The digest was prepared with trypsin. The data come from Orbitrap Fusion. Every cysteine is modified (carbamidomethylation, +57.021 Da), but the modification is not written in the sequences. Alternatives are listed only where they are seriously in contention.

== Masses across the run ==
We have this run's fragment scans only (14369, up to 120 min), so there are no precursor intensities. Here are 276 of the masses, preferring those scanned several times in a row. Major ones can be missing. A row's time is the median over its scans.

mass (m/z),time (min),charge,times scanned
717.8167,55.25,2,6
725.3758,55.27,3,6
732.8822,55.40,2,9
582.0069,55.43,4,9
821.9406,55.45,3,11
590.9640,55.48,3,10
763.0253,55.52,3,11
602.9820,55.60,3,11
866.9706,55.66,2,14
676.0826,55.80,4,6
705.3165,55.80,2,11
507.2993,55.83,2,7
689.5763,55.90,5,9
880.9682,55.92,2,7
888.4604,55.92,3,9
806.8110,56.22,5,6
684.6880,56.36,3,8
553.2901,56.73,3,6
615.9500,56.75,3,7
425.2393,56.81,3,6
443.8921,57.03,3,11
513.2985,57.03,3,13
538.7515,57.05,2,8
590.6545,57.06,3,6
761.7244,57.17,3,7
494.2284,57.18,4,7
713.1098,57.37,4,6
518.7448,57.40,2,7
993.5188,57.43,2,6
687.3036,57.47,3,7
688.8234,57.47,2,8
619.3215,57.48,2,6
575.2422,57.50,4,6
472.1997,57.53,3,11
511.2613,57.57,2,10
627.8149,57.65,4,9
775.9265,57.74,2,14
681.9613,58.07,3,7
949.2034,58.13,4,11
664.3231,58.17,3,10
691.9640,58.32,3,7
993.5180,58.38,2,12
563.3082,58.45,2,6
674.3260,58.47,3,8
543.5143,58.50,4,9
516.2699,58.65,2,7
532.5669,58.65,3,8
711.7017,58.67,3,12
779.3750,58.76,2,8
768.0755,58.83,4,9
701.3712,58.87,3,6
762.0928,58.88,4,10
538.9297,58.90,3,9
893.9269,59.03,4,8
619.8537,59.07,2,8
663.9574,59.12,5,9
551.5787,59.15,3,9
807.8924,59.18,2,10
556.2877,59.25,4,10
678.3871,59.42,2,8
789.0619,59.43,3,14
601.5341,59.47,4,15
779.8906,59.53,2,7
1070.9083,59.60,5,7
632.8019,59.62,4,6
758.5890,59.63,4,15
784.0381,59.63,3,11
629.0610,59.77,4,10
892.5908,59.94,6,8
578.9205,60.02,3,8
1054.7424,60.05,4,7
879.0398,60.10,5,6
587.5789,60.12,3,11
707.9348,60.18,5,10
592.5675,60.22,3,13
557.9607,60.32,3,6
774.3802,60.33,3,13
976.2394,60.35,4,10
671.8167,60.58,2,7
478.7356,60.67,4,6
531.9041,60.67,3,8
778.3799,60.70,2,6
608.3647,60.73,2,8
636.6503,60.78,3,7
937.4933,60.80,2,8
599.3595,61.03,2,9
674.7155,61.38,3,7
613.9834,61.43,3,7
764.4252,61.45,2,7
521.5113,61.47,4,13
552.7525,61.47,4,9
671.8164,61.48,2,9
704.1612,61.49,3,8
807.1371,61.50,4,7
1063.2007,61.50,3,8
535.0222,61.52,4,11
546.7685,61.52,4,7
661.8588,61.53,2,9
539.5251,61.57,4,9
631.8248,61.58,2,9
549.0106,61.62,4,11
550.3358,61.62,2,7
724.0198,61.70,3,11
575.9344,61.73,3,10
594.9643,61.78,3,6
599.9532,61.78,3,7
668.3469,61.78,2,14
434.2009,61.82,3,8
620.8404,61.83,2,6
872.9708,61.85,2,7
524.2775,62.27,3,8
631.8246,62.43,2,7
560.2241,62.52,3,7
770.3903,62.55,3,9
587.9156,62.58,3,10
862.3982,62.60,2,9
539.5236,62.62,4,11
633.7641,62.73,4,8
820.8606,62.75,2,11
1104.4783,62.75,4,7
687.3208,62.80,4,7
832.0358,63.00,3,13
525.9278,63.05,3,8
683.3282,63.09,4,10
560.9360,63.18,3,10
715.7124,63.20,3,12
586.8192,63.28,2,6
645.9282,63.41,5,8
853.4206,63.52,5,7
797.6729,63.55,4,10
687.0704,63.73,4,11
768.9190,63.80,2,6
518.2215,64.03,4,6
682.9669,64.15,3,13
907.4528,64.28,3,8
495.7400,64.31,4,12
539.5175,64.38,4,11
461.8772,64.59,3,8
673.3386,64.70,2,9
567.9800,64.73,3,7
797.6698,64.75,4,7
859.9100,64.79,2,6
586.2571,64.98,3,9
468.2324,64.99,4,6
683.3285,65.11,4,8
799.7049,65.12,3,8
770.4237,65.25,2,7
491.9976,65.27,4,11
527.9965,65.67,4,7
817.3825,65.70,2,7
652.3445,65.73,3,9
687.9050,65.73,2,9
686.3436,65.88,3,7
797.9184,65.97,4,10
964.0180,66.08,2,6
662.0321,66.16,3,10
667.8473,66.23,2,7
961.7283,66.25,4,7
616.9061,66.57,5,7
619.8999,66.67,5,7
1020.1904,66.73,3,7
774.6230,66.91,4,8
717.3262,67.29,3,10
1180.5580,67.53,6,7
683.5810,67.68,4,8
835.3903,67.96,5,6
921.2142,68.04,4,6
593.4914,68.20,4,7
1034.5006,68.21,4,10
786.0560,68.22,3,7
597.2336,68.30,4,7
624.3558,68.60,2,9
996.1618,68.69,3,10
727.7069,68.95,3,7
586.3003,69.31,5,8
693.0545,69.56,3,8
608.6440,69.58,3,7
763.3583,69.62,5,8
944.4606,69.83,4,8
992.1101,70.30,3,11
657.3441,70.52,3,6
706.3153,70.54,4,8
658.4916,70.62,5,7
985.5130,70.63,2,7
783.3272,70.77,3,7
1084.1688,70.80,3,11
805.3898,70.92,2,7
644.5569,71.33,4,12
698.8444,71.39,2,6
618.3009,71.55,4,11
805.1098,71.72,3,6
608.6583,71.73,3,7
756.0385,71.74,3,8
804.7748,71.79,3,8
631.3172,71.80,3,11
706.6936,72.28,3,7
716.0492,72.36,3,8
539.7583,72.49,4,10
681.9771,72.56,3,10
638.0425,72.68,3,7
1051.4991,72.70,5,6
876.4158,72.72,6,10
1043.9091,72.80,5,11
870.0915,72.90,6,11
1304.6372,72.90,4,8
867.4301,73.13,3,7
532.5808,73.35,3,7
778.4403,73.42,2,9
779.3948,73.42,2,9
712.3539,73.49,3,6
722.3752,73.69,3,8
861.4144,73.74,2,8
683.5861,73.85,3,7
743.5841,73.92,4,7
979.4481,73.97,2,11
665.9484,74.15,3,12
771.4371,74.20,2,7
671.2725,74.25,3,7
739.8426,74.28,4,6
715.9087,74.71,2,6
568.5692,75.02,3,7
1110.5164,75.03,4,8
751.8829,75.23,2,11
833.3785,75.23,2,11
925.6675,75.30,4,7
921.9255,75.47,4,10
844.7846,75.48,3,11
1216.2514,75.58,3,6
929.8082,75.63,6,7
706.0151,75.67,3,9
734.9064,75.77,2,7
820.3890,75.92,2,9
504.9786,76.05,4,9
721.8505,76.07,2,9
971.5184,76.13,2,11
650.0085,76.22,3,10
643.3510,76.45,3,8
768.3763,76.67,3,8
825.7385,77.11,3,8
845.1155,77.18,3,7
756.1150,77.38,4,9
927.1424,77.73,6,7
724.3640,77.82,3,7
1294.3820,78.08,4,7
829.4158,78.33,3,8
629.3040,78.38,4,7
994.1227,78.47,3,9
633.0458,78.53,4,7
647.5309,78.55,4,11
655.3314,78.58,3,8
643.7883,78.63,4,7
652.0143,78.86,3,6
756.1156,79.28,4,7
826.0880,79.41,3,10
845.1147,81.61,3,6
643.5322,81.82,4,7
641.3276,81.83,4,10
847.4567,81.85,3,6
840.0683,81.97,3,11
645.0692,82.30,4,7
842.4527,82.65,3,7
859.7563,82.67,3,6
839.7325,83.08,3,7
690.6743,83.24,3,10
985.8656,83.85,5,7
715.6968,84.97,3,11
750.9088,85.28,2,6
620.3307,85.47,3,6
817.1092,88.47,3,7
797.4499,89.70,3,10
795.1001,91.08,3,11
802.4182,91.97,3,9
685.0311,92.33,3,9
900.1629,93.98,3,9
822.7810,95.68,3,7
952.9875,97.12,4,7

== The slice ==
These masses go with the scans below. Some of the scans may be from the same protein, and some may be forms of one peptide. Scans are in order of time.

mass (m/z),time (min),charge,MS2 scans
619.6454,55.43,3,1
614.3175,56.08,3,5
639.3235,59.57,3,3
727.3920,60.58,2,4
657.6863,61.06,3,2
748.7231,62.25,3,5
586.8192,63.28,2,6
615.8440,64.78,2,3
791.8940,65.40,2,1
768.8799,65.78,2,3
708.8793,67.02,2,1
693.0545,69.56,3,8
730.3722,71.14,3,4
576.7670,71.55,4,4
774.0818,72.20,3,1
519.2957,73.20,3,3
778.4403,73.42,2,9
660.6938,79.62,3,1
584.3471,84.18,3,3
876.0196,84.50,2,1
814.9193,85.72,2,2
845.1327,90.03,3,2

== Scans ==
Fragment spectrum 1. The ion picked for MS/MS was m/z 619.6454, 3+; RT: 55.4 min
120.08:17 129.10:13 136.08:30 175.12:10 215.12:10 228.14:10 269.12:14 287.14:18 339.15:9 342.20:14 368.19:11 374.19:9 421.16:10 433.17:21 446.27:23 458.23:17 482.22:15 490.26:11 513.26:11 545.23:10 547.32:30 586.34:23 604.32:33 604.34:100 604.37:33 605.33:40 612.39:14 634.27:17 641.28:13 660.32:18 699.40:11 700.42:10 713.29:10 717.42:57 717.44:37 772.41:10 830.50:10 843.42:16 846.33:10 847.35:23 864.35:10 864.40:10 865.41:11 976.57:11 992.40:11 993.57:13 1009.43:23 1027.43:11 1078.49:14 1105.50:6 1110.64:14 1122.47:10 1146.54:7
Peak assignments: 175.12 (y1 +R); 446.27 (y4 +SIA); 547.32 (y5 +T); 604.34 (y6 +G); 717.42 (y7 +L); 830.50 (y8 +L); 993.57 (y9 +Y); 287.14 (b3 +ANT); 1027.43 (b9); 215.12 (y4-NH3++); 586.34 (y6-H2O); 699.40 (y7-H2O); 269.12 (b3-H2O); 368.19 (b4-H2O); 847.35 (b8-NH3); 1009.43 (b9-H2O)
Rank 1: ANTVYEGEYLLGTSIAR
Confidence in the match: 99%

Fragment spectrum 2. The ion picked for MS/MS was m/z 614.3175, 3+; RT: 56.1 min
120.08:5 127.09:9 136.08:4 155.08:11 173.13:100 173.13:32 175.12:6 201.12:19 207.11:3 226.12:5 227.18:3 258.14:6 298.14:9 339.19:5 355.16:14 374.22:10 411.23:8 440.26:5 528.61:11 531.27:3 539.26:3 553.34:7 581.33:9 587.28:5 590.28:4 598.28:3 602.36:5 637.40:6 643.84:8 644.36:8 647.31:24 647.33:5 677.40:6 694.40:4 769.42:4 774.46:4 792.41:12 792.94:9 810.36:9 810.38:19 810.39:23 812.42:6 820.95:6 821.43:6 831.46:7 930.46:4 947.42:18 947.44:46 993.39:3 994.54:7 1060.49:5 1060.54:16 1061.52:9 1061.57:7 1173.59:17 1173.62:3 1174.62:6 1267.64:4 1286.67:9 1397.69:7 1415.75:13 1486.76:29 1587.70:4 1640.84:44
Peak assignments: 374.22 (y3 +AQR); 590.28 (y5 +TD); 647.31 (y6 +G); 810.38 (y7 +Y); 947.44 (y8 +H); 1173.59 (y10 +LL); 1286.67 (y11 +L); 643.84 (y11++); 1415.75 (y12 +E); 1486.76 (y13 +A); 792.41 (y14++ +P); 528.61 (y14+++); 1640.84 (y15 +G); 201.12 (b2 +SL); 258.14 (b3 +G); 812.42 (y15-NH3++); 173.13 (a2); 155.08 (int(GP)); 226.12 (int(GPA)); 298.14 (int(PAE)); 355.16 (int(GPAE)); 136.08 (imm Y)
Rank 1: SLGPAELLLHYGTDAQR
Confidence in the match: 99%

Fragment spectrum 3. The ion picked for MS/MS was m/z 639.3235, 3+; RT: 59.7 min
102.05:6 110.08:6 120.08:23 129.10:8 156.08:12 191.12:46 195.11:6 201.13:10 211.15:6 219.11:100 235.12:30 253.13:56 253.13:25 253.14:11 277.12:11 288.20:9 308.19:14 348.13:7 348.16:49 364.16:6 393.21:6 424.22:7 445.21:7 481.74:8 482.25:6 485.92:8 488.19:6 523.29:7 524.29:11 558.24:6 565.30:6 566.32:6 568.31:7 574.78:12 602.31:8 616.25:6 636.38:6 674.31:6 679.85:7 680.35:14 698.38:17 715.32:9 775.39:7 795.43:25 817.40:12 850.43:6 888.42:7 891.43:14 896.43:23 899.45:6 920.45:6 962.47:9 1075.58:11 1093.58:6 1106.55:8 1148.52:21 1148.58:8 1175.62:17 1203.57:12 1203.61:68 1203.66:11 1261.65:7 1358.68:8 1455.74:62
Peak assignments: 156.08 (y1 +H); 253.13 (y2 +P); 565.30 (y5 +ALQ); 817.40 (y7 +HD); 888.42 (y8 +A); 574.78 (y10++ +PY); 1261.65 (y11 +L); 1358.68 (y12 +P); 679.85 (y12++); 1455.74 (y13 +P); 219.11 (b2 +AF); 348.16 (b3 +E); 235.12 (y2-H2O); 364.16 (y3-NH3); 191.12 (a2); 568.31 (int(PPLPY)); 120.08 (imm F)
Rank 1: AFELPPLPYAHDALQPH
Confidence in the match: 99%

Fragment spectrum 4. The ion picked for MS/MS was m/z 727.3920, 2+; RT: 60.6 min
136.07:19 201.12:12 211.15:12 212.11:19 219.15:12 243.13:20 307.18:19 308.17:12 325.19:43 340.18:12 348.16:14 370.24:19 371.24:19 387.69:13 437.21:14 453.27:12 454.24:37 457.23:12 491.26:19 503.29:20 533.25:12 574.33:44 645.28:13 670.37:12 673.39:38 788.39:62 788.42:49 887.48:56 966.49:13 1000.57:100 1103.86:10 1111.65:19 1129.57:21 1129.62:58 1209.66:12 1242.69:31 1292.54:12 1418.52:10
Peak assignments: 503.29 (y4); 574.33 (y5 +A); 673.39 (y6 +V); 788.42 (y7 +D); 887.48 (y8 +V); 1000.57 (y9 +L); 1129.62 (y10 +E); 1242.69 (y11 +L); 670.37 (y12++ +P); 212.11 (b2 +NP); 325.19 (b3 +L); 437.21 (b4-NH3); 211.15 (int(PL)); 457.23 (int(ELVD))
Rank 1: NPLELVDVADQLK
Confidence in the match: 99%

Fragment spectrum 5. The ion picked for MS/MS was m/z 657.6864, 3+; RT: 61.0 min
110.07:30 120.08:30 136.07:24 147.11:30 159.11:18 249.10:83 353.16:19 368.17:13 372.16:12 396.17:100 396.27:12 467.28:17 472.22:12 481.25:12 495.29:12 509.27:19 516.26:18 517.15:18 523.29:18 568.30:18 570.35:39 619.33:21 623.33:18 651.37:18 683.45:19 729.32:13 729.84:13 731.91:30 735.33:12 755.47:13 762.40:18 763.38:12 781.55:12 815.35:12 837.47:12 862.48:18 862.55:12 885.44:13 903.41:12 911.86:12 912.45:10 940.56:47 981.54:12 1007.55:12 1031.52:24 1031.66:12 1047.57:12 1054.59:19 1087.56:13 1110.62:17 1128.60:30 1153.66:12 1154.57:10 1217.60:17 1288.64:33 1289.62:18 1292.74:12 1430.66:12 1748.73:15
Peak assignments: 147.11 (y1 +K); 570.35 (y6); 683.45 (y7 +I); 940.56 (y9 +WA); 1054.59 (y10 +N); 731.91 (y14++); 249.10 (b2 +(pyro)-QH); 396.17 (b3 +F); 1031.52 (b9); 516.26 (b9++); 1217.60 (b10 +W); 1288.64 (b11 +A); 762.40 (b7-H2O); 763.38 (b7-NH3); 368.17 (a3); 353.16 (int(THN)); 110.07 (imm H); 120.08 (imm F)
Rank 1: (pyro)-QHFLGLTHNWAIGPGVLK
Confidence in the match: 99%

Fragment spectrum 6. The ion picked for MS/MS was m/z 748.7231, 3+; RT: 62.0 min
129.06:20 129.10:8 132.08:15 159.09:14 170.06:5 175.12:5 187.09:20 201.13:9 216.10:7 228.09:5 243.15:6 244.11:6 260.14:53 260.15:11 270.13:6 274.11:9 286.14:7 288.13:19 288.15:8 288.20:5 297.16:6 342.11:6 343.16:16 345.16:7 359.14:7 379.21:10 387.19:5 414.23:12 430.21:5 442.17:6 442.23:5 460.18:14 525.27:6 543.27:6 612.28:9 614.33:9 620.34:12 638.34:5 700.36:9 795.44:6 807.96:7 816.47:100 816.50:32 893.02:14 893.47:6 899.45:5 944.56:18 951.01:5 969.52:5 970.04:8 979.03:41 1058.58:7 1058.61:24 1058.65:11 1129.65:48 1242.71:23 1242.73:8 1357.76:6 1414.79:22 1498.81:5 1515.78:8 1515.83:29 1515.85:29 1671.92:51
Peak assignments: 379.21 (y3 +FGR); 620.34 (y5 +QL); 816.47 (y7 +PV); 944.56 (y8 +K); 1058.61 (y9 +N); 1129.65 (y10 +A); 1242.73 (y11 +L); 1357.76 (y12 +D); 1414.79 (y13 +G); 1515.83 (y14 +T); 807.96 (y15++ +V); 1671.92 (y16 +G); 893.02 (y17++ +L); 979.03 (y19++ +GD); 288.13 (b2 +TW); 345.16 (b3 +G); 460.18 (b4 +D); 1498.81 (y14-NH3); 970.04 (y19-H2O++); 442.17 (b4-H2O); 612.28 (b6-H2O); 260.14 (a2); 244.11 (int(WG)); 274.11 (int(TGD)); 343.16 (int(GDLG)); 359.14 (int(WGD)); 387.19 (int(TGDL)); 159.09 (imm W)
Rank 1: TWGDLGVTGDLANKPVQLFGR
Confidence in the match: 99%

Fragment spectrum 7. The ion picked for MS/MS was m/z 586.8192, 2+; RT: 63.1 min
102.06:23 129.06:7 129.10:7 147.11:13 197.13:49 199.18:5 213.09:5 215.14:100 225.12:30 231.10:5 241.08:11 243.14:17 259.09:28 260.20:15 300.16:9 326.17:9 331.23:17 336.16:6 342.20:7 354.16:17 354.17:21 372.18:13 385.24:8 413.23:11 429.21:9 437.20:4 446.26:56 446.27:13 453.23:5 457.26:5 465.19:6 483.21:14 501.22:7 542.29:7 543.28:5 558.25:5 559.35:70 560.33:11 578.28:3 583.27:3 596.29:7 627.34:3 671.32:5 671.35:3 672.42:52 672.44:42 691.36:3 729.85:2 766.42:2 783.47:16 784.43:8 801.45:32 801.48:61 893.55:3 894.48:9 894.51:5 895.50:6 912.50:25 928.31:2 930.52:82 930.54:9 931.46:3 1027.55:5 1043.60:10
Peak assignments: none made
Rank 1: unidentified

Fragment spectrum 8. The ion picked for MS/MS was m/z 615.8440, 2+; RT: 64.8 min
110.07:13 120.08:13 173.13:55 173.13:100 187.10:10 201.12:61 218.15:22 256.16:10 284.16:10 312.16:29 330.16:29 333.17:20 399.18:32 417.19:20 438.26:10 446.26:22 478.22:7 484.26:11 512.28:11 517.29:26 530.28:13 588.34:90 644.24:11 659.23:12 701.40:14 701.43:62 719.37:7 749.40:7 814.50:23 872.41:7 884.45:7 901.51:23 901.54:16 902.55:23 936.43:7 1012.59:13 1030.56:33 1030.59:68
Peak assignments: 218.15 (y2 +AK); 333.17 (y3 +D); 446.26 (y4 +I); 517.29 (y5 +A); 588.34 (y6 +A); 701.43 (y7 +I); 814.50 (y8 +I); 901.54 (y9 +S); 1030.59 (y10 +E); 201.12 (b2 +SI); 330.16 (b3 +E); 417.19 (b4 +S); 530.28 (b5 +I); 1012.59 (y10-H2O); 312.16 (b3-H2O); 399.18 (b4-H2O); 512.28 (b5-H2O); 173.13 (a2); 256.16 (int(IAA))
Rank 1: SIESIIAAIDAK
Confidence in the match: 99%

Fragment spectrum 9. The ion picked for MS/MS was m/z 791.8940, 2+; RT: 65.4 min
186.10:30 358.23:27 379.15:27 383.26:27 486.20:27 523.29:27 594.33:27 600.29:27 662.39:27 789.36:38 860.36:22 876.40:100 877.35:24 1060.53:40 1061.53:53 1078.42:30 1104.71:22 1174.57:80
Peak assignments: 789.36 (y6); 876.40 (y7 +S); 1060.53 (y9 +AI); 1174.57 (y10 +N); 523.29 (b5); 594.33 (b6 +A)
Rank 1: (pyro)-QALINAISQDFSHR
Confidence in the match: 90%

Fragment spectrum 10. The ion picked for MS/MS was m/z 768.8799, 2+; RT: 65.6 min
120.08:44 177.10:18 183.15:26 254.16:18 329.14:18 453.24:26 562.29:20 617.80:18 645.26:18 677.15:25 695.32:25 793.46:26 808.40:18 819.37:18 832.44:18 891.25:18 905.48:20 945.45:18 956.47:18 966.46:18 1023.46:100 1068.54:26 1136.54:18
Peak assignments: 329.14 (y2 +YF); 819.37 (y8); 966.46 (y9 +F); 1023.46 (y10 +G); 1136.54 (y11 +L); 832.44 (b9); 177.10 (a2); 120.08 (imm F)
Rank 1: FGVPLGFGGPHAAYF
Confidence in the match: 90%

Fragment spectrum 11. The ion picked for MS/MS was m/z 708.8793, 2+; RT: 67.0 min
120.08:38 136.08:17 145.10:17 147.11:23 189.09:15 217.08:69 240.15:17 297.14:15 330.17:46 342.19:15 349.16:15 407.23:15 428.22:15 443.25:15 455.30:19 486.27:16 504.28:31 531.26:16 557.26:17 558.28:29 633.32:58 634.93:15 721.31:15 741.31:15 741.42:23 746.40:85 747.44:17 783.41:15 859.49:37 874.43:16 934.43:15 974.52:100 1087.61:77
Peak assignments: 147.11 (y1 +K); 504.28 (y5); 633.32 (y6 +E); 746.40 (y7 +L); 859.49 (y8 +I); 974.52 (y9 +D); 1087.61 (y10 +L); 217.08 (b2 +TD); 330.17 (b3 +L); 443.25 (b4 +L); 558.28 (b5 +D); 486.27 (y5-H2O); 189.09 (a2)
Rank 1: TDLLDILEGQTAK
Confidence in the match: 99%

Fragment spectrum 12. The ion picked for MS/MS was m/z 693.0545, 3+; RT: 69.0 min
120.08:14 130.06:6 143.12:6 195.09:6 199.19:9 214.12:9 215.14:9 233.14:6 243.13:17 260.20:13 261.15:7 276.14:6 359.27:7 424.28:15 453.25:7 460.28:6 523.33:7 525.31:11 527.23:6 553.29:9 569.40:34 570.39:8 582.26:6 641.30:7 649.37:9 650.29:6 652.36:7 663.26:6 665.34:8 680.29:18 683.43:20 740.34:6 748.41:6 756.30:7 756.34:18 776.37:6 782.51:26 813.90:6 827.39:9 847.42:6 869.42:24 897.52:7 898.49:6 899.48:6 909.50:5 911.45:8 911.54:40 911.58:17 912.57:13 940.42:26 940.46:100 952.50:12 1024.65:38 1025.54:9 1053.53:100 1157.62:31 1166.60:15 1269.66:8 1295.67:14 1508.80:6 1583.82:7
Peak assignments: 260.20 (y2 +IK); 569.40 (y5 +PLV); 683.43 (y6 +N); 782.51 (y7 +V); 911.54 (y8 +E); 1024.65 (y9 +L); 641.30 (b5); 756.34 (b6 +D); 869.42 (b7 +L); 940.46 (b8 +A); 1053.53 (b9 +L); 1166.60 (b10 +L); 1295.67 (b11 +E); 1508.80 (b13 +VN); 909.50 (b16++ +PLV); 1025.54 (a9); 214.12 (int(VN)); 243.13 (int(LE)); 276.14 (int(FQ)); 120.08 (imm F)
Rank 1: LFQDHDLALLEVNPLVIK
Confidence in the match: 99%

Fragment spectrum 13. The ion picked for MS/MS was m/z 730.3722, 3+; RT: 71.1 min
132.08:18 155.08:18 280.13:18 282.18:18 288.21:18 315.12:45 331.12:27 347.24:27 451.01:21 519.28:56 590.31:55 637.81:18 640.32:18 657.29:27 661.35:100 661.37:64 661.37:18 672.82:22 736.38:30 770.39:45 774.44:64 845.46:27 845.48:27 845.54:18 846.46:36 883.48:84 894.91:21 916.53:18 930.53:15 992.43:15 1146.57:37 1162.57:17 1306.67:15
Peak assignments: 347.24 (y3 +SLK); 519.28 (y5 +GD); 590.31 (y6 +A); 661.35 (y7 +A); 774.44 (y8 +L); 845.48 (y9 +A); 916.53 (y10 +A); 1306.67 (y13 +FDQ); 657.29 (b6); 770.39 (b7 +I); 883.48 (b8 +L)
Rank 1: FGDLSHILFDQAALAAGDSLK
Confidence in the match: 90%

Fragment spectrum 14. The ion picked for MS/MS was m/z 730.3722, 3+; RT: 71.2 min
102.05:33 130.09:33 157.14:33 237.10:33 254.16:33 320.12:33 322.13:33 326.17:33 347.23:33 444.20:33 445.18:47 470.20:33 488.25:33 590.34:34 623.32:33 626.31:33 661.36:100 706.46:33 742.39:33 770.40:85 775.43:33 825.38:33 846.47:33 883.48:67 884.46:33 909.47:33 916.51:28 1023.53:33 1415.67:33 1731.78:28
Same precursor as scan 13 and at about the same time. The peaks in common include that scan's b7, b8, y3, y7 and y10.
Peak assignments: 347.23 (y3 +SLK); 661.36 (y7); 916.51 (y10 +AAL); 320.12 (b3 +FGD); 770.40 (b7); 883.48 (b8 +L); 1415.67 (b13); 130.09 (y1-NH3); 742.39 (a7)
Rank 1: FGDLSHILFDQAALAAGDSLK
Confidence in the match: 90%

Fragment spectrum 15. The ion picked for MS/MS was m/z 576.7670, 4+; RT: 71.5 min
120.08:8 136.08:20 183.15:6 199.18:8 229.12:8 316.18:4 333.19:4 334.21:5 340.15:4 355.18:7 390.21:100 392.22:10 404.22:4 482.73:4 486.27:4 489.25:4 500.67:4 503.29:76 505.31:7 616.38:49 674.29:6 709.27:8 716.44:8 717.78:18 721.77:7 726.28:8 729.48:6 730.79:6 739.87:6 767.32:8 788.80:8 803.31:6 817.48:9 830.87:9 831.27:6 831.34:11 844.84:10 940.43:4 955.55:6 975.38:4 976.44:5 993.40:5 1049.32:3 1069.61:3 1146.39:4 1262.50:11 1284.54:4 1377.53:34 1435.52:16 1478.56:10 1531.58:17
Peak assignments: 333.19 (y3 +SAR); 390.21 (y4 +G); 503.29 (y5 +I); 616.38 (y6 +I); 229.12 (b2 +DL); 993.40 (b8); 1262.50 (b11 +PGD); 1377.53 (b12 +D); 1478.56 (b13 +T); 486.27 (y5-NH3); 975.38 (b8-H2O); 120.08 (imm F); 136.08 (imm Y)
Rank 1: DLLSTYDFPGDDTPIIIGSAR, carrying a calcium ion in place of two protons (+37.947 Da) at an undetermined site
Confidence in the match: 40%

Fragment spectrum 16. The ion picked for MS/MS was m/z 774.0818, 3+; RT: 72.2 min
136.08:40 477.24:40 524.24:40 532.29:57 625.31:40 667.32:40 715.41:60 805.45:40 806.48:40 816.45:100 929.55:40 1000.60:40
Peak assignments: 715.41 (y7); 816.45 (y8 +T); 929.55 (y9 +L); 805.45 (b8)
Rank 1: VHIGSTPLLDADTALTALDAAVR
Confidence in the match: 60%

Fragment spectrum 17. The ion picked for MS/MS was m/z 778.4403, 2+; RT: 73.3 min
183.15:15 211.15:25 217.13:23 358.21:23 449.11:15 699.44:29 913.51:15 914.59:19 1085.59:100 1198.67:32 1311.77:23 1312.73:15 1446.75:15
Peak assignments: 699.44 (y7); 1085.59 (y11); 1198.67 (y12 +I); 1311.77 (y13 +I); 358.21 (b3 +FPI); 217.13 (a2)
Rank 1: FPIIGDVDGLGLALR
Confidence in the match: 90%

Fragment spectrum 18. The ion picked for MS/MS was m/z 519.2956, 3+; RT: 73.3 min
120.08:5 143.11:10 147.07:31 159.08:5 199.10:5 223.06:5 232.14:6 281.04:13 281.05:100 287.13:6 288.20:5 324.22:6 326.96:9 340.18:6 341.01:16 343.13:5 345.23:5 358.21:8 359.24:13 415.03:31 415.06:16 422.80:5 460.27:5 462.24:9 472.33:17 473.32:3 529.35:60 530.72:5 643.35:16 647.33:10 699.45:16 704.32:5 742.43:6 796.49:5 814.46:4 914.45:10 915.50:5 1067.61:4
Peak assignments: 288.20 (y2 +LR); 359.24 (y3 +A); 472.33 (y4 +L); 529.35 (y5 +G); 699.45 (y7 +GL); 814.46 (y8 +D); 358.21 (b3 +FPI); 643.35 (b6 +IGD); 742.43 (b7 +V); 914.45 (b9 +DG)
Rank 1: FPIIGDVDGLGLALR
Confidence in the match: 99%

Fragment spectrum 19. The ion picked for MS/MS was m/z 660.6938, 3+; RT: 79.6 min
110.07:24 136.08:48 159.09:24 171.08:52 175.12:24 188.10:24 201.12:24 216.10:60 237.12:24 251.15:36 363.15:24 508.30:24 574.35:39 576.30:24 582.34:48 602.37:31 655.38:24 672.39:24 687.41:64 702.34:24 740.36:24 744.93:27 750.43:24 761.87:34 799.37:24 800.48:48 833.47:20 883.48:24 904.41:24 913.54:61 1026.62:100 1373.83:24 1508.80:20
Peak assignments: 175.12 (y1 +R); 672.39 (y6); 800.48 (y7 +Q); 913.54 (y8 +L); 1026.62 (y9 +L); 582.34 (y10++ +H); 1373.83 (y12 +PL); 687.41 (y12++); 744.93 (y13++ +D); 216.10 (b2 +NT); 1508.80 (b13); 655.38 (y6-NH3); 188.10 (a2); 251.15 (int(LH)); 110.07 (imm H); 136.08 (imm Y)
Rank 1: NTYLDPLHLLQAELLAR
Confidence in the match: 99%

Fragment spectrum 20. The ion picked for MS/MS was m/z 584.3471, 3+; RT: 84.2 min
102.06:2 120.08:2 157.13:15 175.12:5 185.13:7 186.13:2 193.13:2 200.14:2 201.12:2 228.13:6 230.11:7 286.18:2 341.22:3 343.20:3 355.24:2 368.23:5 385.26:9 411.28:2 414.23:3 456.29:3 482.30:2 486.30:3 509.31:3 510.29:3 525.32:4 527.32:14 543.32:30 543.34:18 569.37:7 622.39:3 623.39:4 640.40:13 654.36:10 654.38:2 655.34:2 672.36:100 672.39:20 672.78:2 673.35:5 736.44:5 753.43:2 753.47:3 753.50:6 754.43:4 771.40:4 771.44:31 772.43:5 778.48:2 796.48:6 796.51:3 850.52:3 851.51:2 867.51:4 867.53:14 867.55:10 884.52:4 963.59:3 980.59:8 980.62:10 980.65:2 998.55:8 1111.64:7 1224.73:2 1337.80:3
Peak assignments: 175.12 (y1 +R); 385.26 (y3 +PI); 193.13 (y3++); 486.30 (y4 +T); 543.32 (y5 +G); 672.36 (y6 +E); 771.44 (y7 +V); 884.52 (y8 +L); 998.55 (y9 +N); 1111.64 (y10 +L); 1224.73 (y11 +I); 1337.80 (y12 +L); 185.13 (b2 +AI); 286.18 (b3 +T); 414.23 (b4 +Q); 527.32 (b5 +L); 640.40 (b6 +I); 867.53 (b8 +LN); 980.62 (b9 +L); 368.23 (y3-NH3); 525.32 (y5-H2O); 654.36 (y6-H2O); 655.34 (y6-NH3); 753.43 (y7-H2O); 867.51 (y8-NH3); 509.31 (b5-H2O); 510.29 (b5-NH3); 622.39 (b6-H2O); 963.59 (b9-NH3); 157.13 (a2); 200.14 (int(LN-CO)); 228.13 (int(LN)); 230.11 (int(TQ)); 341.22 (int(ILN)); 355.24 (int(QLI)); 102.06 (imm E)
Rank 1: AITQLILNLVEGTPIR
Confidence in the match: 99%

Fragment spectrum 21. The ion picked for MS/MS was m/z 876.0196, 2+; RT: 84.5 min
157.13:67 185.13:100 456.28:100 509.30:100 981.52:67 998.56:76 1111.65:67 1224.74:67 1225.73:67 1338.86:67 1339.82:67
Same neutral mass as scan 20, in a different charge state and at about the same time. Shared peaks include that scan's b2, y9, y10 and y11.
Peak assignments: 998.56 (y9); 1111.65 (y10 +L); 1224.74 (y11 +I); 185.13 (b2 +AI); 981.52 (y9-NH3); 509.30 (b5-H2O); 157.13 (a2); 456.28 (int(ITQL))
Rank 1: AITQLILNLVEGTPIR
Confidence in the match: 90%

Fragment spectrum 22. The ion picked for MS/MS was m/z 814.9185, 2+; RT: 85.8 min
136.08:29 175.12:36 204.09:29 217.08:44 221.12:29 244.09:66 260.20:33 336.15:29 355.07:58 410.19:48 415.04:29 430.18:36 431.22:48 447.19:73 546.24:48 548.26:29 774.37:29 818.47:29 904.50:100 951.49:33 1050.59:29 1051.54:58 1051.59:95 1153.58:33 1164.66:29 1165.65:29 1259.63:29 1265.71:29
Peak assignments: 260.20 (y2 +IK); 904.50 (y8); 1051.59 (y9 +F); 1164.66 (y10 +L); 1265.71 (y11 +T); 217.08 (b2 +ES); 447.19 (b4-H2O); 336.15 (a3)
Rank 1: ESFTLFSELLDSIK
Confidence in the match: 90%

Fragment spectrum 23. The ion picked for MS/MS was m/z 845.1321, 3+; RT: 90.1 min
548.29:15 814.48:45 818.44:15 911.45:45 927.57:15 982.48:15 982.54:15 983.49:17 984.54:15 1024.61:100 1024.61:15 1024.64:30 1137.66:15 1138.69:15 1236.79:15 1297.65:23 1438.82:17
Peak assignments: 814.48 (y7); 927.57 (y8 +I); 1024.61 (y9 +P); 1236.79 (y11 +VL); 1438.82 (y13 +SD); 911.45 (b8); 548.29 (b10++ +AL); 1297.65 (b12 +SD)
Rank 1: LYHADTPLALSDVLPILENLGLR
Confidence in the match: 90%

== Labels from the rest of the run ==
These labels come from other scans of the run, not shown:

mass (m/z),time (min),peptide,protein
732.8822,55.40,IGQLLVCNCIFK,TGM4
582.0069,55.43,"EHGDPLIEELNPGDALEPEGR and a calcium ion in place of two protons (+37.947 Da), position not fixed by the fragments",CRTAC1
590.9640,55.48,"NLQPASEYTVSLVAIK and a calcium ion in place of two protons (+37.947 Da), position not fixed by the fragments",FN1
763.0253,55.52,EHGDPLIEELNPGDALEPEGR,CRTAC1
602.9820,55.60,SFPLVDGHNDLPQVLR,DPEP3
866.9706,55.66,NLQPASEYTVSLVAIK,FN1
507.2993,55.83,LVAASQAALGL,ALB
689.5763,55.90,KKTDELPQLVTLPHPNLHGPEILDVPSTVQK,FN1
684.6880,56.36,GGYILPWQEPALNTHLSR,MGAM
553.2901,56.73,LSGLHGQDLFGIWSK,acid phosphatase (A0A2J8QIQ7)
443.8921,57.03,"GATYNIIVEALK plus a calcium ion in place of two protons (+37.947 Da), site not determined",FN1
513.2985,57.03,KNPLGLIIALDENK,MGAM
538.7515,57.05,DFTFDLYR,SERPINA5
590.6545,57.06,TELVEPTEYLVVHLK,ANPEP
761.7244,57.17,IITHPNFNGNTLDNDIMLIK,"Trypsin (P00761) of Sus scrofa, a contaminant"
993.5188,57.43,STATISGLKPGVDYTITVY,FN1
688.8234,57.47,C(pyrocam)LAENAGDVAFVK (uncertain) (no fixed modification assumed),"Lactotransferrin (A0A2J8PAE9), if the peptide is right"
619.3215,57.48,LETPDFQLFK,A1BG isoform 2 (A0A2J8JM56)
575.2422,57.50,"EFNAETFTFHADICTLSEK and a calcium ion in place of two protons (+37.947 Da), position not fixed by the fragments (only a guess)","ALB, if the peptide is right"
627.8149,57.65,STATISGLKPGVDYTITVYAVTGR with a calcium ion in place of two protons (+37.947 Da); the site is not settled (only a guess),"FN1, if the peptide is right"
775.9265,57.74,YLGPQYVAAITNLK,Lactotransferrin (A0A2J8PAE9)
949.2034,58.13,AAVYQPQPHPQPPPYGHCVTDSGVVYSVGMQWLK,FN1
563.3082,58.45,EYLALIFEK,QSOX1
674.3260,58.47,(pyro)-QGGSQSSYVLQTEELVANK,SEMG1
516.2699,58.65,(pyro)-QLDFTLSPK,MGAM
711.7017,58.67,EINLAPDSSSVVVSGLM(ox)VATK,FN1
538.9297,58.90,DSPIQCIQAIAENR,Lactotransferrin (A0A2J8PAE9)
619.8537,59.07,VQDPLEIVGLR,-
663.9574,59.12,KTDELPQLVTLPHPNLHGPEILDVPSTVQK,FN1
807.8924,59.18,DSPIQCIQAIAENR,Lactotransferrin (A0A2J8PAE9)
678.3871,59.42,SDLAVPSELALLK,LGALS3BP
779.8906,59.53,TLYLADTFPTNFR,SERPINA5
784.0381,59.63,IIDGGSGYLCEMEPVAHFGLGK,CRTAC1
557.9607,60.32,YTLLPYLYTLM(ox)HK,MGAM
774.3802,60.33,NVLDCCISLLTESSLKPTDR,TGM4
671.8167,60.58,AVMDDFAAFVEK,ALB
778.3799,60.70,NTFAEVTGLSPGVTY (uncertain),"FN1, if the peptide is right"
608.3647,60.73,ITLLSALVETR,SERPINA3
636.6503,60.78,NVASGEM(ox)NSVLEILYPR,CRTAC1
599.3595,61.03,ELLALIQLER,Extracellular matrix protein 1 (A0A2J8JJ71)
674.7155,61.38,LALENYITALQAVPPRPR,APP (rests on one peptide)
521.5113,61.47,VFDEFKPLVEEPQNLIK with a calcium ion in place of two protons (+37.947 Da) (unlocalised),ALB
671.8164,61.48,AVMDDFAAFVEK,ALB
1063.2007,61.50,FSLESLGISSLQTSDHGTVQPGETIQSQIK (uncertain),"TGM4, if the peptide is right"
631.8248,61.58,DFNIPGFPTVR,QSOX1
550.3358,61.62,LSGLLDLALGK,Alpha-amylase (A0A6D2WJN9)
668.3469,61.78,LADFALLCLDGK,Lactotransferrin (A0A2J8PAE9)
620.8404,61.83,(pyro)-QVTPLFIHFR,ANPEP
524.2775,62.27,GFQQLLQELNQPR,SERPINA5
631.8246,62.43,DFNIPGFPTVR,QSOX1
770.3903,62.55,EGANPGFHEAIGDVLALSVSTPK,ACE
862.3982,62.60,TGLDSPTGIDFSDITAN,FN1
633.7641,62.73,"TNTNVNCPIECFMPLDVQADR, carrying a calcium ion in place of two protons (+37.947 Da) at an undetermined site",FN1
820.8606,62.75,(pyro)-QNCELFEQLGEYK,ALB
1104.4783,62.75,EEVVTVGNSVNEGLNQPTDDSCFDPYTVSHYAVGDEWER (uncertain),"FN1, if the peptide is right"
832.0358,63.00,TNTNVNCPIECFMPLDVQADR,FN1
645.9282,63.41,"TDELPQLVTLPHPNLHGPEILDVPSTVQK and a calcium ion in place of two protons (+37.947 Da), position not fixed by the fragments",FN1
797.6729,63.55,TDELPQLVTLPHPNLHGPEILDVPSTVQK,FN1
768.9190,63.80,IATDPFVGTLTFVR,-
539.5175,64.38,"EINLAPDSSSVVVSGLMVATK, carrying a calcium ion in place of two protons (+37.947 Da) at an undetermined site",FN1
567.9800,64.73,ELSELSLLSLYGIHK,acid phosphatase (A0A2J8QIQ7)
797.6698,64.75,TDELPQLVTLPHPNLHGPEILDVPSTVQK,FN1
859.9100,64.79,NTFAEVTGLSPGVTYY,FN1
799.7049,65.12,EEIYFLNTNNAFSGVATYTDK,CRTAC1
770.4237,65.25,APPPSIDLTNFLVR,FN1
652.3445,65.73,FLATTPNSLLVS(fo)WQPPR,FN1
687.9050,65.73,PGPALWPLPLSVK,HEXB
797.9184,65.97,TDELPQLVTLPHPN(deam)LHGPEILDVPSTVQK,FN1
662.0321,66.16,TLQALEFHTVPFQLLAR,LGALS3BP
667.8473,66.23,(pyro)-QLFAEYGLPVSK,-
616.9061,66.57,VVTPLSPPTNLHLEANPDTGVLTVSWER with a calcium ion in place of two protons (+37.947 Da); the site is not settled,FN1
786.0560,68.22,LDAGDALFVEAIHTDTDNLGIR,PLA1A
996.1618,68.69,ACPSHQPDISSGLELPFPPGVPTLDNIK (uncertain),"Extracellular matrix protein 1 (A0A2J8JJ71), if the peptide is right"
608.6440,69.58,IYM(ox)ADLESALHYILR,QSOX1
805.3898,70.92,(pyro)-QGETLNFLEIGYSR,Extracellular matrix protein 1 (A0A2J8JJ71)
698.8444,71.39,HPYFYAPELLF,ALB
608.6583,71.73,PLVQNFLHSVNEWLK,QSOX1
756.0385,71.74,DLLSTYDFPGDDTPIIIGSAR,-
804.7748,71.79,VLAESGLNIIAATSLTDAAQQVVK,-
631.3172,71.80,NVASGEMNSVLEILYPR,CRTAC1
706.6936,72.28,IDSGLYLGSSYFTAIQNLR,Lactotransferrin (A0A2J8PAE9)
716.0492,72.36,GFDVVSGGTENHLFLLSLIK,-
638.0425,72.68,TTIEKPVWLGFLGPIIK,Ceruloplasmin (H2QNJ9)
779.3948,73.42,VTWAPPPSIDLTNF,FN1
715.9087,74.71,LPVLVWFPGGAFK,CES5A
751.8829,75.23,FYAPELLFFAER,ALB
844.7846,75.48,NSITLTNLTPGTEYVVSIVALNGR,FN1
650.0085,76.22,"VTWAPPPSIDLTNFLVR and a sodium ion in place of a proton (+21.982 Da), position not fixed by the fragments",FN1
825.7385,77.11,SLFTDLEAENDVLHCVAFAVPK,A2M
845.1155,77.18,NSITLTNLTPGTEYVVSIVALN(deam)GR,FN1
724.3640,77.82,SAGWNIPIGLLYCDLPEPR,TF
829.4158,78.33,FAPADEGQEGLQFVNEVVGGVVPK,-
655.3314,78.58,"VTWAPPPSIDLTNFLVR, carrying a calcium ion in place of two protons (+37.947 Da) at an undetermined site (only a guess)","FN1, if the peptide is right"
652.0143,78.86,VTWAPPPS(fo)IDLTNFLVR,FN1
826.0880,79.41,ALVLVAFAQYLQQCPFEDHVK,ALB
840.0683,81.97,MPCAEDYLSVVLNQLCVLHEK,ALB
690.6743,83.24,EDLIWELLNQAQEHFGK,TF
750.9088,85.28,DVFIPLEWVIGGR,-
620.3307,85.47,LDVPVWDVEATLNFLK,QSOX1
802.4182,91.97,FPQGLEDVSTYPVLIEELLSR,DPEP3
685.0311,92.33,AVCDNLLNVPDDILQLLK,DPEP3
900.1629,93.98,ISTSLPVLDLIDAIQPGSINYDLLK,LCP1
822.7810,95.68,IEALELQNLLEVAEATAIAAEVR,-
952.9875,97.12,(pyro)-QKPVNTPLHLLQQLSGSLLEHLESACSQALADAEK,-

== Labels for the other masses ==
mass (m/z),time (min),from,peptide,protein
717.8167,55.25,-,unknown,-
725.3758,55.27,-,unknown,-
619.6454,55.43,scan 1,ANTVYEGEYLLGTSIAR,-
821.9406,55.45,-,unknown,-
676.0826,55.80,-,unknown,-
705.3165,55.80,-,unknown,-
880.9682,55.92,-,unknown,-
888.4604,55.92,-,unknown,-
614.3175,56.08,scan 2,SLGPAELLLHYGTDAQR,-
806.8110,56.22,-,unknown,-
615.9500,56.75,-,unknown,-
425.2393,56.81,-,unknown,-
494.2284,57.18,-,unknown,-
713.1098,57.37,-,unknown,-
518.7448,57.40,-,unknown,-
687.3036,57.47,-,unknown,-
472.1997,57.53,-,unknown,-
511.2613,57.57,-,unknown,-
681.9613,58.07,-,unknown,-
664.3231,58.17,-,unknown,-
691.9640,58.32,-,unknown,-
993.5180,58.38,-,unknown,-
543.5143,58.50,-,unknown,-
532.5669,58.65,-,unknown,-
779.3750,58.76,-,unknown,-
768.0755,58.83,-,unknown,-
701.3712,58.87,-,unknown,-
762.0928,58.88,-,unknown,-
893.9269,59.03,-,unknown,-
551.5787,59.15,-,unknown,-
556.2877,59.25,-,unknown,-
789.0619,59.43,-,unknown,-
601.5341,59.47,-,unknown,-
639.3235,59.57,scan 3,AFELPPLPYAHDALQPH,-
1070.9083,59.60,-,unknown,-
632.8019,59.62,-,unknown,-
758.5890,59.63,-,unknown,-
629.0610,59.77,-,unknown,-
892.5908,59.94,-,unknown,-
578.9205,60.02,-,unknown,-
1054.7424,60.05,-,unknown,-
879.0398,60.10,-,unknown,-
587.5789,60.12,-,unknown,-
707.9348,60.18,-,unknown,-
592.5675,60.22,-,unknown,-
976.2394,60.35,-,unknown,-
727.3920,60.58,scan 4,NPLELVDVADQLK,-
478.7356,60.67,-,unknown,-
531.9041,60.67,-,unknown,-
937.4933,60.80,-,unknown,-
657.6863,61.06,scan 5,(pyro)-QHFLGLTHNWAIGPGVLK,-
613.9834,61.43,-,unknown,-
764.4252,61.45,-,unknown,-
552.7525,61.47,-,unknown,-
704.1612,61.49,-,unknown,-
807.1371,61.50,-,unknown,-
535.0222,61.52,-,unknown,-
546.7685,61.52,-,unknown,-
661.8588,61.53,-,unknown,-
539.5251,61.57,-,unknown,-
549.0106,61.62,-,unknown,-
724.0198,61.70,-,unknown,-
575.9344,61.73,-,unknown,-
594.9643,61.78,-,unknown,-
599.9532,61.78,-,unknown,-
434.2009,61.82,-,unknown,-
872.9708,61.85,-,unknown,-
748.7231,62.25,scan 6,TWGDLGVTGDLANKPVQLFGR,-
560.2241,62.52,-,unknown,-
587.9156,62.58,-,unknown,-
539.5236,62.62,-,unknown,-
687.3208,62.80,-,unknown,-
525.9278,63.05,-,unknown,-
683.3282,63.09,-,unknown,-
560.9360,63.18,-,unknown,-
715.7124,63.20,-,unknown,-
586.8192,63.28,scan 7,unknown,-
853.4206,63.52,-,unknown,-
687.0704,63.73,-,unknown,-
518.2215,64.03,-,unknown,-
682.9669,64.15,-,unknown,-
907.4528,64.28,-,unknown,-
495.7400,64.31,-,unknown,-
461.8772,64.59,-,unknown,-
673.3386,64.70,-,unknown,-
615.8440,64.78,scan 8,SIESIIAAIDAK,-
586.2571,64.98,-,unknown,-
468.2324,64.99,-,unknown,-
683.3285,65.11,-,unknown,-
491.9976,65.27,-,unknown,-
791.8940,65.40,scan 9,(pyro)-QALINAISQDFSHR,-
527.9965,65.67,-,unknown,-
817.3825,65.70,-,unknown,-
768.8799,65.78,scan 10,FGVPLGFGGPHAAYF,-
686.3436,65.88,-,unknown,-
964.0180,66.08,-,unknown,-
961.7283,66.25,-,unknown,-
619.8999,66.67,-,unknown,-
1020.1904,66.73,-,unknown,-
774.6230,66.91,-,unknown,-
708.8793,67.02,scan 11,TDLLDILEGQTAK,-
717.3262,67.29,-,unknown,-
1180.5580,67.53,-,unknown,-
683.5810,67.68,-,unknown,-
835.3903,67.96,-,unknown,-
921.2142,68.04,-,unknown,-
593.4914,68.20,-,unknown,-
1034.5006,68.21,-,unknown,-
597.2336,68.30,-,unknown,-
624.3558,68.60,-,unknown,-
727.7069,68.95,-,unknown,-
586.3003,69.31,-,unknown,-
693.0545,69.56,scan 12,LFQDHDLALLEVNPLVIK,-
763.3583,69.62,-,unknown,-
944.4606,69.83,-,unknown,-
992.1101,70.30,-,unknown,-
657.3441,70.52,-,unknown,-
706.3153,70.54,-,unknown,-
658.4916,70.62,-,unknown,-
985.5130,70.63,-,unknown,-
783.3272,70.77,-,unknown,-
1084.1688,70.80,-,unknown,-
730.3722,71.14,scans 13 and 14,FGDLSHILFDQAALAAGDSLK,-
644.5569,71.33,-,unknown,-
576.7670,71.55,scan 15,DLLSTYDFPGDDTPIIIGSAR + a calcium ion in place of two protons (+37.947 Da) (site open) (only a guess),-
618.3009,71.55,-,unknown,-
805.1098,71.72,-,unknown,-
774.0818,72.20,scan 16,VHIGSTPLLDADTALTALDAAVR (uncertain),-
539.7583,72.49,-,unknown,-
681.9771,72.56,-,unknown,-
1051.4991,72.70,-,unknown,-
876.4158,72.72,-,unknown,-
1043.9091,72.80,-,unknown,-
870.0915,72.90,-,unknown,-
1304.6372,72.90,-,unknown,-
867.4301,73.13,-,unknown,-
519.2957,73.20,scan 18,FPIIGDVDGLGLALR,-
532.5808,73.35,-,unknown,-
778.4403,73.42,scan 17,FPIIGDVDGLGLALR,-
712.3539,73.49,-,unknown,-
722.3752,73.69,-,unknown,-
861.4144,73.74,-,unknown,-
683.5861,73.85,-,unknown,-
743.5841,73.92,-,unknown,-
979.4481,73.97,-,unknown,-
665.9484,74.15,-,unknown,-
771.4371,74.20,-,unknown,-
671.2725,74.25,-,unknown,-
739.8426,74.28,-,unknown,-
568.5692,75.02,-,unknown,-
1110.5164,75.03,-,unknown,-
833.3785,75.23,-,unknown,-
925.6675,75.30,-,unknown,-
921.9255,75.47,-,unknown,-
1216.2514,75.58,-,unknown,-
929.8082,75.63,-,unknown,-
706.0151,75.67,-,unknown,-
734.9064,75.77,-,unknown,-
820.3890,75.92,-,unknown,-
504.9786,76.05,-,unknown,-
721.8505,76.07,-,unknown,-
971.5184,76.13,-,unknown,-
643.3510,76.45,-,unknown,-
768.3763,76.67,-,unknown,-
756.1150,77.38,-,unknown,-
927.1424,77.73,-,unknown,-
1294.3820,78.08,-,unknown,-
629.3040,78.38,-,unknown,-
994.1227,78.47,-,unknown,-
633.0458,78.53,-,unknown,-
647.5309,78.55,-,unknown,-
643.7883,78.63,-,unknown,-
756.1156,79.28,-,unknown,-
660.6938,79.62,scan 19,NTYLDPLHLLQAELLAR,-
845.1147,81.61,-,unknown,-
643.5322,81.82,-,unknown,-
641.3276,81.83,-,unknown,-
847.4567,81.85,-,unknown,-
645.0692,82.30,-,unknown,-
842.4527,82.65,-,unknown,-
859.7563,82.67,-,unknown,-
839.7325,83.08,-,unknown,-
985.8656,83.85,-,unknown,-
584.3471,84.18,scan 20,AITQLILNLVEGTPIR,-
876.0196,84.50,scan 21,AITQLILNLVEGTPIR,-
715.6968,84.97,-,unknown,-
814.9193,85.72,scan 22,ESFTLFSELLDSIK,-
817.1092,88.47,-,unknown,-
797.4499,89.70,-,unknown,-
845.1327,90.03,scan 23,LYHADTPLALSDVLPILENLGLR,-
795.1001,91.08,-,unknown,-